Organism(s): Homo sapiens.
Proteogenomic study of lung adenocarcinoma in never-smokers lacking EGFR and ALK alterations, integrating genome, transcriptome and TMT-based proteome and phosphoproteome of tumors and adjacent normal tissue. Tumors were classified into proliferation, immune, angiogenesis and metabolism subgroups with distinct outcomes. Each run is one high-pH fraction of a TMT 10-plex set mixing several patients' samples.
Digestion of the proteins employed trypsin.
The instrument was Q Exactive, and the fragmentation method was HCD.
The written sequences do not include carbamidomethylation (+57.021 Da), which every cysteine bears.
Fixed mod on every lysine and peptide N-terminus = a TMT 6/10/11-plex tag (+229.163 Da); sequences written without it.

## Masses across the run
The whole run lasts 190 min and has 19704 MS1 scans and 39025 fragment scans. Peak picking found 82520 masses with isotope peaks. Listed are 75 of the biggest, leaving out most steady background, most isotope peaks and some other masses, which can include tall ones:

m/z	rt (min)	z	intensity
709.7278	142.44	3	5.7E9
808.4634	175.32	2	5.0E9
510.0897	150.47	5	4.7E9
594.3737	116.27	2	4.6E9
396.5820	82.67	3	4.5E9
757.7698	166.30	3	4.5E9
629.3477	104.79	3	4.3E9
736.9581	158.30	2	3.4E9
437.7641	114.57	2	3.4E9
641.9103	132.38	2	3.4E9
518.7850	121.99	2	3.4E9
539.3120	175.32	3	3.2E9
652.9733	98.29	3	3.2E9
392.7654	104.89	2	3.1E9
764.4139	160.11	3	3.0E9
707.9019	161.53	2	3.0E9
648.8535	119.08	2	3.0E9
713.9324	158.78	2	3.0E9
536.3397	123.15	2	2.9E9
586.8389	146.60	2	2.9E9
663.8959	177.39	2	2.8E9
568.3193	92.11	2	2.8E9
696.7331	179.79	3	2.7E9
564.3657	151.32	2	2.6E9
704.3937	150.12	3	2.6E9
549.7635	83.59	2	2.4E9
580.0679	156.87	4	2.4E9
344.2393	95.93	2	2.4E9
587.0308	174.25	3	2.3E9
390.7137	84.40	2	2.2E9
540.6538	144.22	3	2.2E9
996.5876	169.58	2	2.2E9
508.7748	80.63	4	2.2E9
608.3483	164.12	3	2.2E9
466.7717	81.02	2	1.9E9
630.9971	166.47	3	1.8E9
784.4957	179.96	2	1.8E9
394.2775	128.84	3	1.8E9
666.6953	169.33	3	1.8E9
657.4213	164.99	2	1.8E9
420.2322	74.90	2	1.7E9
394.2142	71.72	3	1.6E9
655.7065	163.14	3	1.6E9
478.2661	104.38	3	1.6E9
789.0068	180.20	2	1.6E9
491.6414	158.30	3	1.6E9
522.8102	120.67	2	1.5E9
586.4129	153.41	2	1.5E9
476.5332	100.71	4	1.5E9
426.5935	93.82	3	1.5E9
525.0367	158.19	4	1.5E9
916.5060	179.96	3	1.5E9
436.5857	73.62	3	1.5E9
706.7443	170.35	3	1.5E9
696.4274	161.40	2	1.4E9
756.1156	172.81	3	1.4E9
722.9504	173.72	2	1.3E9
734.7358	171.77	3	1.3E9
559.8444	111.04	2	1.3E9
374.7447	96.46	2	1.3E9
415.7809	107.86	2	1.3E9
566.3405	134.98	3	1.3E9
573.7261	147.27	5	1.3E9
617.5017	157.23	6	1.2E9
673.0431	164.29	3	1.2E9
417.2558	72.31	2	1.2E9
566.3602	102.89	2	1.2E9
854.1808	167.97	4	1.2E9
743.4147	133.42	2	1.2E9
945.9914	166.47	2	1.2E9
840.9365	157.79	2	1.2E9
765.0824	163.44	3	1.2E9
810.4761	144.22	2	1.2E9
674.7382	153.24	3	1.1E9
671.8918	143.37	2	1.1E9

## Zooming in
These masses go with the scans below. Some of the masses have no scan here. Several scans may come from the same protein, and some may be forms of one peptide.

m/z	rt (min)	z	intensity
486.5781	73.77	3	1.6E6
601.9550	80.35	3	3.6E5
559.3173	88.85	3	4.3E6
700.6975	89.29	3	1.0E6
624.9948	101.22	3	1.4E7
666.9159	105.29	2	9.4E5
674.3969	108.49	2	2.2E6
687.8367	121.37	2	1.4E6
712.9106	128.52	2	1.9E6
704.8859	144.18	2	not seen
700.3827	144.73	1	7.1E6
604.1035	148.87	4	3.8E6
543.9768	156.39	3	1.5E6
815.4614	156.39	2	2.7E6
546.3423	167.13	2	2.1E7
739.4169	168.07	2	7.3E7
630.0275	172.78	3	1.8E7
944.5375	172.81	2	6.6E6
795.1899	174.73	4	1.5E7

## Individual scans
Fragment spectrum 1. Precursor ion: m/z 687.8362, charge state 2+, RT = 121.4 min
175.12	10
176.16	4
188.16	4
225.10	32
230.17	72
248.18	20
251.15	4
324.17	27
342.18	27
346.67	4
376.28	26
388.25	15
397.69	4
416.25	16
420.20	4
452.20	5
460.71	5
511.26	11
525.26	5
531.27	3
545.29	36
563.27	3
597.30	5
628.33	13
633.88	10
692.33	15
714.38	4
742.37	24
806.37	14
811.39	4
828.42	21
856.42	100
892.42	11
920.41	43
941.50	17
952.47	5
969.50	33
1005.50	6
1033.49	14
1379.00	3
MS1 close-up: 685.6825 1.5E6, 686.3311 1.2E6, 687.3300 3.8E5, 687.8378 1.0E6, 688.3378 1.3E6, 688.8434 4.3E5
Possible sequences: {"WEM(+15.99)NNIHSV": "firm, 99%"}
Protein: N-acetylgalactosaminyltransferase 7 (GALNT7, Q86SF2)
Annotated peaks:
175.12	10	?
176.16	4	?
188.16	4	?
225.10	32	?
230.17	72	intact tag
248.18	20	?
251.15	4	?
324.17	27	y3-18
342.18	27	y3
346.67	4	?
376.28	26	?
388.25	15	a1
397.69	4	?
416.25	16	b1
420.20	4	?
452.20	5	?
460.71	5	?
511.26	11	?
525.26	5	?
531.27	3	?
545.29	36	b2
563.27	3	?
597.30	5	?
628.33	13	b3-64
633.88	10	?
692.33	15	b3
714.38	4	?
742.37	24	b4-64
806.37	14	b4
811.39	4	?
828.42	21	?
856.42	100	b5-64
892.42	11	a5
920.41	43	b5
941.50	17	?
952.47	5	?
969.50	33	b6-64
1005.50	6	a6
1033.49	14	b6
1379.00	3	?

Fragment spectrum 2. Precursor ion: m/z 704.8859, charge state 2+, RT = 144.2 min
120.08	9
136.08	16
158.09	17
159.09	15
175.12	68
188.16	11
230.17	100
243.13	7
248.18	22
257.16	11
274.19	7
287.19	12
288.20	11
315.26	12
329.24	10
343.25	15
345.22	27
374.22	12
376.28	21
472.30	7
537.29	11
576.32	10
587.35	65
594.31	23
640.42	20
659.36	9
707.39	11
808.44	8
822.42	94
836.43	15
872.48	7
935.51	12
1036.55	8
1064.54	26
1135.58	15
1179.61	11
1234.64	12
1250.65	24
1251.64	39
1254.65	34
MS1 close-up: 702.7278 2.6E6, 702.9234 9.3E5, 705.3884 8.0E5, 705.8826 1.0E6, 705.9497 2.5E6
Possible sequences: {"GSYGLDLEAVR": "firm, 99%"}
Protein: Phosphatidylinositol 3,4,5-trisphosphate 5-phosphatase 2 (INPPL1, O15357)
Annotated peaks:
120.08	9	?
136.08	16	Imm-Y
158.09	17	y1-17
159.09	15	?
175.12	68	y1
188.16	11	?
230.17	100	intact tag
243.13	7	int(LE)
248.18	22	?
257.16	11	y2-17
274.19	7	y2
287.19	12	b1
288.20	11	?
315.26	12	?
329.24	10	?
343.25	15	?
345.22	27	y3
374.22	12	b2
376.28	21	?
472.30	7	?
537.29	11	b3
576.32	10	?
587.35	65	y5
594.31	23	b4
640.42	20	?
659.36	9	?
707.39	11	b5
808.44	8	?
822.42	94	b6
836.43	15	?
872.48	7	y8
935.51	12	b7
1036.55	8	a8
1064.54	26	b8
1135.58	15	b9
1179.61	11	?
1234.64	12	?
1250.65	24	?
1251.64	39	?
1254.65	34	?

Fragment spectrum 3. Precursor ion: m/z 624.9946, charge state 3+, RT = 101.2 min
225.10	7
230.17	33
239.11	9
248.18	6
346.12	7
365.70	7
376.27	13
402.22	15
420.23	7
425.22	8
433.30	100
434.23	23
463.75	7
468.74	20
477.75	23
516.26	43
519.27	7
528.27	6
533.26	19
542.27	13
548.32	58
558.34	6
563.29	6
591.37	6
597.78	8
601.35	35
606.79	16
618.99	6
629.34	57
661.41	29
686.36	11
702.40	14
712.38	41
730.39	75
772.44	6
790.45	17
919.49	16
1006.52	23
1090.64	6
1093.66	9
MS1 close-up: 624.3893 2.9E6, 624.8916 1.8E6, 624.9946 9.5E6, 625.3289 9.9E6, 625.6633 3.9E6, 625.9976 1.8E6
Possible sequences: {"GDGGITHSEEIN(+0.98)GK": "firm, 99%"}
Protein: Breast carcinoma-amplified sequence 1 (BCAS1, O75363)
Annotated peaks:
225.10	7	int(HS)
230.17	33	intact tag
239.11	9	int(TH)
248.18	6	?
346.12	7	int(SEE)
365.70	7	?
376.27	13	y1
402.22	15	b2
420.23	7	?
425.22	8	b7-18^2+
433.30	100	y2
434.23	23	b7^2+
463.75	7	?
468.74	20	b8-18^2+
477.75	23	b8^2+
516.26	43	b4
519.27	7	?
528.27	6	?
533.26	19	b9-18^2+
542.27	13	b9^2+
548.32	58	y3
558.34	6	?
563.29	6	y8-18^2+
591.37	6	?
597.78	8	b10-18^2+
601.35	35	a5
606.79	16	b10^2+
618.99	6	prec-18^3+
629.34	57	b5
661.41	29	y4
686.36	11	?
702.40	14	a6
712.38	41	b6-18
730.39	75	b6
772.44	6	y5-18
790.45	17	y5
919.49	16	y6
1006.52	23	y7
1090.64	6	?
1093.66	9	?

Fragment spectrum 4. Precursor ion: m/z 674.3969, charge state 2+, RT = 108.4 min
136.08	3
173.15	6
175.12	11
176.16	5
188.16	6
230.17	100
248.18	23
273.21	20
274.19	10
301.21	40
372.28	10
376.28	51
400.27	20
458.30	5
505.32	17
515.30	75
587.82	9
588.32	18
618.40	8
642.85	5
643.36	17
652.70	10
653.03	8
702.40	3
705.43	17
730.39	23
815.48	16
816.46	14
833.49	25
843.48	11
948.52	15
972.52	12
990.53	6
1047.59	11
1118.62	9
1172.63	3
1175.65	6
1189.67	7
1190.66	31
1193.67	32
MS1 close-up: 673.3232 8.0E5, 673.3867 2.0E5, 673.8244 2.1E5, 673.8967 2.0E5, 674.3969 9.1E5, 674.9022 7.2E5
Possible sequences: {"AVDQSIEK": "firm, 99%"}
Protein: Lysosome membrane protein 2 (SCARB2, Q14108)
Annotated peaks:
136.08	3	?
173.15	6	?
175.12	11	?
176.16	5	?
188.16	6	?
230.17	100	intact tag
248.18	23	?
273.21	20	a1
274.19	10	?
301.21	40	b1
372.28	10	a2
376.28	51	y1
400.27	20	b2
458.30	5	?
505.32	17	y2
515.30	75	b3
587.82	9	?
588.32	18	?
618.40	8	y3
642.85	5	?
643.36	17	b4
652.70	10	?
653.03	8	?
702.40	3	a5
705.43	17	y4
730.39	23	b5
815.48	16	y5-18
816.46	14	y5-17
833.49	25	y5
843.48	11	b6
948.52	15	y6
972.52	12	b7
990.53	6	?
1047.59	11	y7
1118.62	9	?
1172.63	3	?
1175.65	6	?
1189.67	7	?
1190.66	31	?
1193.67	32	?

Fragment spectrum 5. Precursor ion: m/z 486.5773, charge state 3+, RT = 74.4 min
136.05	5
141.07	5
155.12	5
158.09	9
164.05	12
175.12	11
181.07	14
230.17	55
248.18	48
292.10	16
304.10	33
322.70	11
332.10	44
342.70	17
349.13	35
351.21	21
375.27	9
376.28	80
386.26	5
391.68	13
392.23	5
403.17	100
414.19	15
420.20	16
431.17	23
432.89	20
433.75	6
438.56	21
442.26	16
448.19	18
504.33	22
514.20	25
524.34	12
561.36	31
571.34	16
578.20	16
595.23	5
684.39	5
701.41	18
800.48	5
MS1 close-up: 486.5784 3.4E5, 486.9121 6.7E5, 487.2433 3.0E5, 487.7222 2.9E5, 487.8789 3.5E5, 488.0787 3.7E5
Possible sequences: no peptide assigned

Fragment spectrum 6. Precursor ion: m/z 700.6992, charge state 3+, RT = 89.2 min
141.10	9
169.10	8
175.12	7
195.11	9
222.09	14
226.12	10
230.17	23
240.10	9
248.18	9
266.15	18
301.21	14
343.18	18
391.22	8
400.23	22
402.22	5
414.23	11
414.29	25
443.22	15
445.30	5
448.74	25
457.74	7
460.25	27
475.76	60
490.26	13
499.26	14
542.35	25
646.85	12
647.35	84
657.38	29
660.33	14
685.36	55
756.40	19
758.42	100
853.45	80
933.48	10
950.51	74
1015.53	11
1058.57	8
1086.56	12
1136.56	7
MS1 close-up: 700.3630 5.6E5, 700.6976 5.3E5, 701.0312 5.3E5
Possible sequences: {"ALQDM(+15.99)SSTAPPAPQPSTR": "good, 90%"}
Protein: Phosphatidylinositol 3,4,5-trisphosphate 5-phosphatase 2 (INPPL1, O15357)
Annotated peaks:
141.10	9	int(AP-28)
169.10	8	int(AP)
175.12	7	y1
195.11	9	int(PP)
222.09	14	?
226.12	10	int(PQ)
230.17	23	intact tag
240.10	9	?
248.18	9	?
266.15	18	int(APP)
301.21	14	b1
343.18	18	y6^2+
391.22	8	?
400.23	22	?
402.22	5	?
414.23	11	?
414.29	25	b2
443.22	15	y4-17
445.30	5	?
448.74	25	?
457.74	7	?
460.25	27	y4
475.76	60	y9^2+
490.26	13	?
499.26	14	?
542.35	25	b3
646.85	12	?
647.35	84	?
657.38	29	b4
660.33	14	?
685.36	55	y6
756.40	19	y7
758.42	100	?
853.45	80	y8
933.48	10	y9-17
950.51	74	y9
1015.53	11	b8-64
1058.57	8	?
1086.56	12	b9-64
1136.56	7	?

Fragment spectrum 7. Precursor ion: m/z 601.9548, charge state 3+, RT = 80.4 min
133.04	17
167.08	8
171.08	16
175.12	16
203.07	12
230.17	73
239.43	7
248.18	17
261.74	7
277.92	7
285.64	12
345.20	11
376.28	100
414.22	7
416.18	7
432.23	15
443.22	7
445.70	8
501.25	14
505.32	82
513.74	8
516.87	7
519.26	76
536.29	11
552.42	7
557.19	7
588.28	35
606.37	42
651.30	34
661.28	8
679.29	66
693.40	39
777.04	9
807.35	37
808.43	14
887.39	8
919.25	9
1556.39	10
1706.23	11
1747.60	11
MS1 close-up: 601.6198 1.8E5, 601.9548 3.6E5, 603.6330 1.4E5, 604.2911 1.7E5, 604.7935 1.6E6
Possible sequences: {"DSSCQTSDSTEK with an M+1 precursor": "firm, 99%"}
Protein: Breast carcinoma-amplified sequence 1 (BCAS1, O75363)
Annotated peaks:
133.04	17	Imm-C(cam)
167.08	8	?
171.08	16	?
175.12	16	?
203.07	12	int(SD)
230.17	73	intact tag
239.43	7	?
248.18	17	?
261.74	7	?
277.92	7	?
285.64	12	?
345.20	11	b1
376.28	100	y1
414.22	7	b2-18
416.18	7	?
432.23	15	b2
443.22	7	?
445.70	8	?
501.25	14	b3-18
505.32	82	y2
513.74	8	?
516.87	7	?
519.26	76	b3
536.29	11	?
552.42	7	?
557.19	7	?
588.28	35	?
606.37	42	y3
651.30	34	a4
661.28	8	b4-18
679.29	66	b4
693.40	39	y4
777.04	9	?
807.35	37	b5
808.43	14	y5
887.39	8	?
919.25	9	?
1556.39	10	?
1706.23	11	?
1747.60	11	?

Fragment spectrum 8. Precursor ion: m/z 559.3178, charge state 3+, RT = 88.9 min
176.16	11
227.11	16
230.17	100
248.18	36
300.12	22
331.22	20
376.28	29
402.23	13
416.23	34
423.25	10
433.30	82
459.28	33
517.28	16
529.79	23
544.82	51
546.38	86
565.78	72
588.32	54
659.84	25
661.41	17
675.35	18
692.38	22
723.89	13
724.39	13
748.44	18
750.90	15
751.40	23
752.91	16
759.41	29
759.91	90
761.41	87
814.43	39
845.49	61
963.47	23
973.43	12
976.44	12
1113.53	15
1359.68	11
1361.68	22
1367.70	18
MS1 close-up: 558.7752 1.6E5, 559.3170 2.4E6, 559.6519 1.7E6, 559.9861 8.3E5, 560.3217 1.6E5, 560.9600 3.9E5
Possible sequences: {"TQESRPSDLGK": "firm, 99%"}
Protein: Phosphatidylinositol 3,4,5-trisphosphate 5-phosphatase 1 (INPP5D, Q92835)
Annotated peaks:
176.16	11	?
227.11	16	?
230.17	100	intact tag
248.18	36	?
300.12	22	int(PSD)
331.22	20	b1
376.28	29	y1
402.23	13	?
416.23	34	b5^2+
423.25	10	y6^2+
433.30	82	y2
459.28	33	b2
517.28	16	?
529.79	23	?
544.82	51	y8^2+
546.38	86	y3
565.78	72	b8^2+
588.32	54	b3
659.84	25	?
661.41	17	y4
675.35	18	b4
692.38	22	?
723.89	13	?
724.39	13	?
748.44	18	y5
750.90	15	?
751.40	23	?
752.91	16	?
759.41	29	?
759.91	90	?
761.41	87	?
814.43	39	b5-17
845.49	61	y6
963.47	23	?
973.43	12	?
976.44	12	?
1113.53	15	b8-17
1359.68	11	?
1361.68	22	?
1367.70	18	?

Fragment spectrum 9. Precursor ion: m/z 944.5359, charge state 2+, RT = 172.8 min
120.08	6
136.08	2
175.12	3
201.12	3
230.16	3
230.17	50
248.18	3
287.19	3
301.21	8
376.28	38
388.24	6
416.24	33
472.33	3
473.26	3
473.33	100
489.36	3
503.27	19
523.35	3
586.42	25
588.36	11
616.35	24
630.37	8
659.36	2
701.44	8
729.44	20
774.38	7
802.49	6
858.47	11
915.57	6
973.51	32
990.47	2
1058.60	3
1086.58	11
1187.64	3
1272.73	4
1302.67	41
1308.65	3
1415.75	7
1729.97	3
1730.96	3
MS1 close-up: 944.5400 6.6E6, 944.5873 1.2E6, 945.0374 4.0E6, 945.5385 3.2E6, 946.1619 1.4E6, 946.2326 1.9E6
Possible sequences: {"ADSLLEDITDIPK": "firm, 99%"}
Protein: Fermitin family homolog 1 (FERMT1, Q9BQL6)
Annotated peaks:
120.08	6	?
136.08	2	?
175.12	3	?
201.12	3	int(SL)
230.16	3	?
230.17	50	intact tag
248.18	3	?
287.19	3	?
301.21	8	b1
376.28	38	y1
388.24	6	a2
416.24	33	b2
472.33	3	?
473.26	3	?
473.33	100	y2
489.36	3	?
503.27	19	b3
523.35	3	?
586.42	25	y3
588.36	11	a4
616.35	24	b4
630.37	8	?
659.36	2	?
701.44	8	y4
729.44	20	b5
774.38	7	?
802.49	6	y5
858.47	11	b6
915.57	6	y6
973.51	32	b7
990.47	2	?
1058.60	3	a8
1086.58	11	b8
1187.64	3	b9
1272.73	4	y9
1302.67	41	b10
1308.65	3	?
1415.75	7	b11
1729.97	3	?
1730.96	3	?

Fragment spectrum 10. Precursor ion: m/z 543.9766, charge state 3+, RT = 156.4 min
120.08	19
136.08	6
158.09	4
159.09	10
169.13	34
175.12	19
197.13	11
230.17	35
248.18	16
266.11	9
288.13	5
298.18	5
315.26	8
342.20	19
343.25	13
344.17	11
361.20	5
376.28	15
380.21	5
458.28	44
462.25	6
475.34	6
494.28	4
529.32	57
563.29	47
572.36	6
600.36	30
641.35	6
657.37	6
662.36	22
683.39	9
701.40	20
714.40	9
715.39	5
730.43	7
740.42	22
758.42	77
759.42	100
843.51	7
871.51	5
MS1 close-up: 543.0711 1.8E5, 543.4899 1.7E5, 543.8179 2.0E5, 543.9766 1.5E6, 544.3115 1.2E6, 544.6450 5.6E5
Possible sequences: {"IDAATGIPVTTWR": "firm, 99%"}
Protein: Fermitin family homolog 1 (FERMT1, Q9BQL6)
Annotated peaks:
120.08	19	?
136.08	6	?
158.09	4	y1-17
159.09	10	Imm-W
169.13	34	int(PV-28)
175.12	19	y1
197.13	11	int(PV)
230.17	35	intact tag
248.18	16	?
266.11	9	?
288.13	5	int(TW)
298.18	5	int(PVT)
315.26	8	a1
342.20	19	?
343.25	13	b1
344.17	11	y2-17
361.20	5	y2
376.28	15	?
380.21	5	y6^2+
458.28	44	b2
462.25	6	y3
475.34	6	?
494.28	4	?
529.32	57	b3
563.29	47	y4
572.36	6	a4
600.36	30	b4
641.35	6	?
657.37	6	?
662.36	22	y5
683.39	9	b5-18
701.40	20	b5
714.40	9	?
715.39	5	?
730.43	7	a6
740.42	22	b6-18
758.42	77	b6
759.42	100	y6
843.51	7	a7
871.51	5	b7

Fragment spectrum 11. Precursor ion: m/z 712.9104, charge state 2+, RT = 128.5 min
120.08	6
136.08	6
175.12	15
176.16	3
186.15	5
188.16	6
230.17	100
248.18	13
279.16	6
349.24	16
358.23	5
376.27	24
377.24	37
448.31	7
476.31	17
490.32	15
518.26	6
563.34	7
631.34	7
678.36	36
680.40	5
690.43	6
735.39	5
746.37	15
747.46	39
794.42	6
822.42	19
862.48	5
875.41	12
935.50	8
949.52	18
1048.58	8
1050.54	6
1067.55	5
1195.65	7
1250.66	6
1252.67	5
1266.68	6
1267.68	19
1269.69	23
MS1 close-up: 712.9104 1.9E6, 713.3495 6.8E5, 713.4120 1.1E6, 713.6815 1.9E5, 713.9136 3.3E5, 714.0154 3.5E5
Possible sequences: {"FVSDGSINK": "good, 95%"}
Protein: Tolloid-like protein 2 (TLL2, Q9Y6L7) (or a close relative)
Annotated peaks:
120.08	6	Imm-F
136.08	6	?
175.12	15	?
176.16	3	?
186.15	5	?
188.16	6	?
230.17	100	intact tag
248.18	13	?
279.16	6	?
349.24	16	a1
358.23	5	?
376.27	24	y1
377.24	37	b1
448.31	7	a2
476.31	17	b2
490.32	15	y2
518.26	6	?
563.34	7	b3
631.34	7	?
678.36	36	b4
680.40	5	?
690.43	6	y4
735.39	5	b5
746.37	15	?
747.46	39	y5
794.42	6	a6
822.42	19	b6
862.48	5	y6
875.41	12	?
935.50	8	b7
949.52	18	y7
1048.58	8	y8
1050.54	6	?
1067.55	5	?
1195.65	7	?
1250.66	6	?
1252.67	5	?
1266.68	6	?
1267.68	19	?
1269.69	23	?

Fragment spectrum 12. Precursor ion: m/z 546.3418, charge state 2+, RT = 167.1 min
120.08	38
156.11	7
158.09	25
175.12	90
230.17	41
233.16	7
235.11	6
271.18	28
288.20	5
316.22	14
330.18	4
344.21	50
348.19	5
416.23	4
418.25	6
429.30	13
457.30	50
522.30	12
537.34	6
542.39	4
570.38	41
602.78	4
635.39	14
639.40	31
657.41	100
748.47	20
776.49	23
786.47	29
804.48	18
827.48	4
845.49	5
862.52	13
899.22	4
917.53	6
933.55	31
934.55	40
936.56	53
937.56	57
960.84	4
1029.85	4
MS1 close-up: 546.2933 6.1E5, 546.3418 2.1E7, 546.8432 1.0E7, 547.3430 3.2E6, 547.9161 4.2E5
Possible sequences: {"NILSFLR": "fair, 75%", "NLLSFLR": "speculative, 10%", "NLISFIR": "speculative, 10%"}
The I/L forms fit the peaks equally well.
Protein: Fermitin family homolog 1 (FERMT1, Q9BQL6) (or a close relative)
Annotated peaks for the leading candidate:
120.08	38	Imm-F
156.11	7	?
158.09	25	y1-17
175.12	90	y1
230.17	41	intact tag
233.16	7	?
235.11	6	int(SF)
271.18	28	y2-17
288.20	5	y2
316.22	14	a1
330.18	4	int(LSF-18)
344.21	50	b1
348.19	5	int(LSF)
416.23	4	?
418.25	6	y3-17
429.30	13	a2
457.30	50	b2
522.30	12	y4
537.34	6	prec-18^2+
542.39	4	a3
570.38	41	b3
602.78	4	?
635.39	14	y5
639.40	31	b4-18
657.41	100	b4
748.47	20	y6
776.49	23	a5
786.47	29	b5-18
804.48	18	b5
827.48	4	?
845.49	5	?
862.52	13	?
899.22	4	?
917.53	6	?
933.55	31	?
934.55	40	?
936.56	53	?
937.56	57	?
960.84	4	?
1029.85	4	?

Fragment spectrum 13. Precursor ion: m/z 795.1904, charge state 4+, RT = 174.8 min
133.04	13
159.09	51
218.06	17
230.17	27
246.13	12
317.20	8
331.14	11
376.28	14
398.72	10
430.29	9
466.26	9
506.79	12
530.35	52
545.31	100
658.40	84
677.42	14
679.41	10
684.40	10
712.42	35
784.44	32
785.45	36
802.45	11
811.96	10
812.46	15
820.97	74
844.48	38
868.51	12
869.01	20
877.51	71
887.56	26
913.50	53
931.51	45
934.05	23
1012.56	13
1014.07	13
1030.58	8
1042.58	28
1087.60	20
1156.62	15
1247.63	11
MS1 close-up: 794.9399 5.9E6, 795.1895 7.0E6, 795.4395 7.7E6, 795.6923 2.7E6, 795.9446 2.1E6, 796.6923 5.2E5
Possible sequences: {"SIDIWSVGCILAEM(+15.99)LSNRPIFPGK": "good, 90%"}
Protein: Mitogen-activated protein kinase 1 (MAPK1, P28482) (or a close relative)
Annotated peaks:
133.04	13	Imm-C(cam)
159.09	51	Imm-W
218.06	17	int(GC)
230.17	27	intact tag
246.13	12	?
317.20	8	b1
331.14	11	int(GCI)
376.28	14	y1
398.72	10	?
430.29	9	b2
466.26	9	?
506.79	12	?
530.35	52	y3
545.31	100	b3
658.40	84	b4
677.42	14	y4
679.41	10	y10^2+
684.40	10	?
712.42	35	?
784.44	32	?
785.45	36	?
802.45	11	?
811.96	10	?
812.46	15	?
820.97	74	?
844.48	38	b5
868.51	12	?
869.01	20	?
877.51	71	?
887.56	26	y6
913.50	53	b6-18
931.51	45	b6
934.05	23	?
1012.56	13	b7-18
1014.07	13	?
1030.58	8	b7
1042.58	28	?
1087.60	20	b8
1156.62	15	?
1247.63	11	b9

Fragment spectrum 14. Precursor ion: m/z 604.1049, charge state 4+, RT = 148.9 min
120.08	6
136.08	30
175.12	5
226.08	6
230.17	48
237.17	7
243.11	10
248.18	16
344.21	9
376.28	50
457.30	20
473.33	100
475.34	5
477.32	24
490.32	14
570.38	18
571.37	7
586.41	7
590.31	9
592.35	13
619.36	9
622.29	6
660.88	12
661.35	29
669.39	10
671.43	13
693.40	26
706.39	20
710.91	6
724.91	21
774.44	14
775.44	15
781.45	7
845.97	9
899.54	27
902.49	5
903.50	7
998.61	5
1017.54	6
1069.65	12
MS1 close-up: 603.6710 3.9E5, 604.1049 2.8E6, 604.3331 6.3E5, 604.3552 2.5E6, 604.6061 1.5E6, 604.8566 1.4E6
Possible sequences: {"NLITLDVAHNQLEHLPK": "firm, 99%"}
Protein: Leucine-rich repeat protein SHOC-2 (SHOC2, Q9UQ13)
Annotated peaks:
120.08	6	?
136.08	30	?
175.12	5	?
226.08	6	?
230.17	48	intact tag
237.17	7	y2^2+
243.11	10	int(NQ)
248.18	16	?
344.21	9	b1
376.28	50	y1
457.30	20	b2
473.33	100	y2
475.34	5	?
477.32	24	?
490.32	14	?
570.38	18	b3
571.37	7	?
586.41	7	y3
590.31	9	?
592.35	13	?
619.36	9	?
622.29	6	?
660.88	12	b10^2+
661.35	29	?
669.39	10	?
671.43	13	b4
693.40	26	?
706.39	20	?
710.91	6	?
724.91	21	b11^2+
774.44	14	?
775.44	15	?
781.45	7	b12^2+
845.97	9	b13^2+
899.54	27	b6
902.49	5	?
903.50	7	?
998.61	5	b7
1017.54	6	?
1069.65	12	b8

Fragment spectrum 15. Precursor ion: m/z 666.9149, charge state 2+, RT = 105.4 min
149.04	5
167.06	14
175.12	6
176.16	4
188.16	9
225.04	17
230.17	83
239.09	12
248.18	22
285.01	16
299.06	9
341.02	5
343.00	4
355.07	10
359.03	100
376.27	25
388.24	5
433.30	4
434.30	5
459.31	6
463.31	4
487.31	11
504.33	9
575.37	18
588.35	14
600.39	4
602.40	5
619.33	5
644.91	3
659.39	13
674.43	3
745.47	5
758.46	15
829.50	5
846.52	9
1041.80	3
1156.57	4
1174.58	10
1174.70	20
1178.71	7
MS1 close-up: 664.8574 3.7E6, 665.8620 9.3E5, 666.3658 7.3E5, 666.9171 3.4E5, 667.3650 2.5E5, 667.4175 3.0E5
Possible sequences: {"TGVTAVAQK": "firm, 99%"}
Protein: Alpha-synuclein (SNCA, P37840)
Annotated peaks:
149.04	5	?
167.06	14	?
175.12	6	?
176.16	4	?
188.16	9	?
225.04	17	?
230.17	83	intact tag
239.09	12	?
248.18	22	?
285.01	16	?
299.06	9	?
341.02	5	?
343.00	4	?
355.07	10	?
359.03	100	?
376.27	25	y1
388.24	5	b2
433.30	4	?
434.30	5	?
459.31	6	a3
463.31	4	?
487.31	11	b3
504.33	9	y2
575.37	18	y3
588.35	14	b4
600.39	4	?
602.40	5	?
619.33	5	?
644.91	3	?
659.39	13	b5
674.43	3	y4
745.47	5	y5
758.46	15	b6
829.50	5	b7
846.52	9	y6
1041.80	3	?
1156.57	4	?
1174.58	10	?
1174.70	20	?
1178.71	7	?

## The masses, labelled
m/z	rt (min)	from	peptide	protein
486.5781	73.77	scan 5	unknown	-
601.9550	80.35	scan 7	DSSCQTSDSTEK with an M+1 precursor	BCAS1
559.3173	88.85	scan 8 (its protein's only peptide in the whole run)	TQESRPSDLGK	INPP5D (rests on one peptide)
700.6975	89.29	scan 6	ALQDM(+15.99)SSTAPPAPQPSTR	INPPL1
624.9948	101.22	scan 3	GDGGITHSEEIN(+0.98)GK	BCAS1
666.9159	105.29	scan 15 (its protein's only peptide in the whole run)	TGVTAVAQK	SNCA (rests on one peptide)
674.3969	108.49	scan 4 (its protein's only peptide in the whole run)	AVDQSIEK	SCARB2 (rests on one peptide)
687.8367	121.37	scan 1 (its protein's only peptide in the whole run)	WEM(+15.99)NNIHSV	GALNT7 (rests on one peptide)
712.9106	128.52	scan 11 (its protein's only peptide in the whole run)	FVSDGSINK	TLL2 (or a close relative) (rests on one peptide)
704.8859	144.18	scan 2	GSYGLDLEAVR	INPPL1
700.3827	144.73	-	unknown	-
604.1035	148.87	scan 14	NLITLDVAHNQLEHLPK	SHOC2
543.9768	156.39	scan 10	IDAATGIPVTTWR	FERMT1
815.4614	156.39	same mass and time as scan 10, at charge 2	IDAATGIPVTTWR	FERMT1
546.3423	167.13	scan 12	NILSFLR (I or L uncertain)	FERMT1 (or a close relative)
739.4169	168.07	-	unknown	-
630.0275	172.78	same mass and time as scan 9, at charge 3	ADSLLEDITDIPK	FERMT1
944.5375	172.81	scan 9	ADSLLEDITDIPK	FERMT1
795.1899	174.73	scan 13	SIDIWSVGCILAEM(+15.99)LSNRPIFPGK	MAPK1 (or a close relative)

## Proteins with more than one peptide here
- Scans 2 and 6: 2 peptides of Phosphatidylinositol 3,4,5-trisphosphate 5-phosphatase 2 (INPPL1, O15357). These scans cover residues 188-198 and 285-302 of its 1258 residues.
- Scans 3 and 7: 2 peptides of Breast carcinoma-amplified sequence 1 (BCAS1, O75363). These scans cover residues 454-479 of its 584 residues.
- Scans 9, 10 and 12: 3 peptides of Fermitin family homolog 1 (FERMT1, Q9BQL6). These scans cover residues 359-371, 488-494 and 593-605 of its 677 residues. 1 of the peptides could also come from a close relative.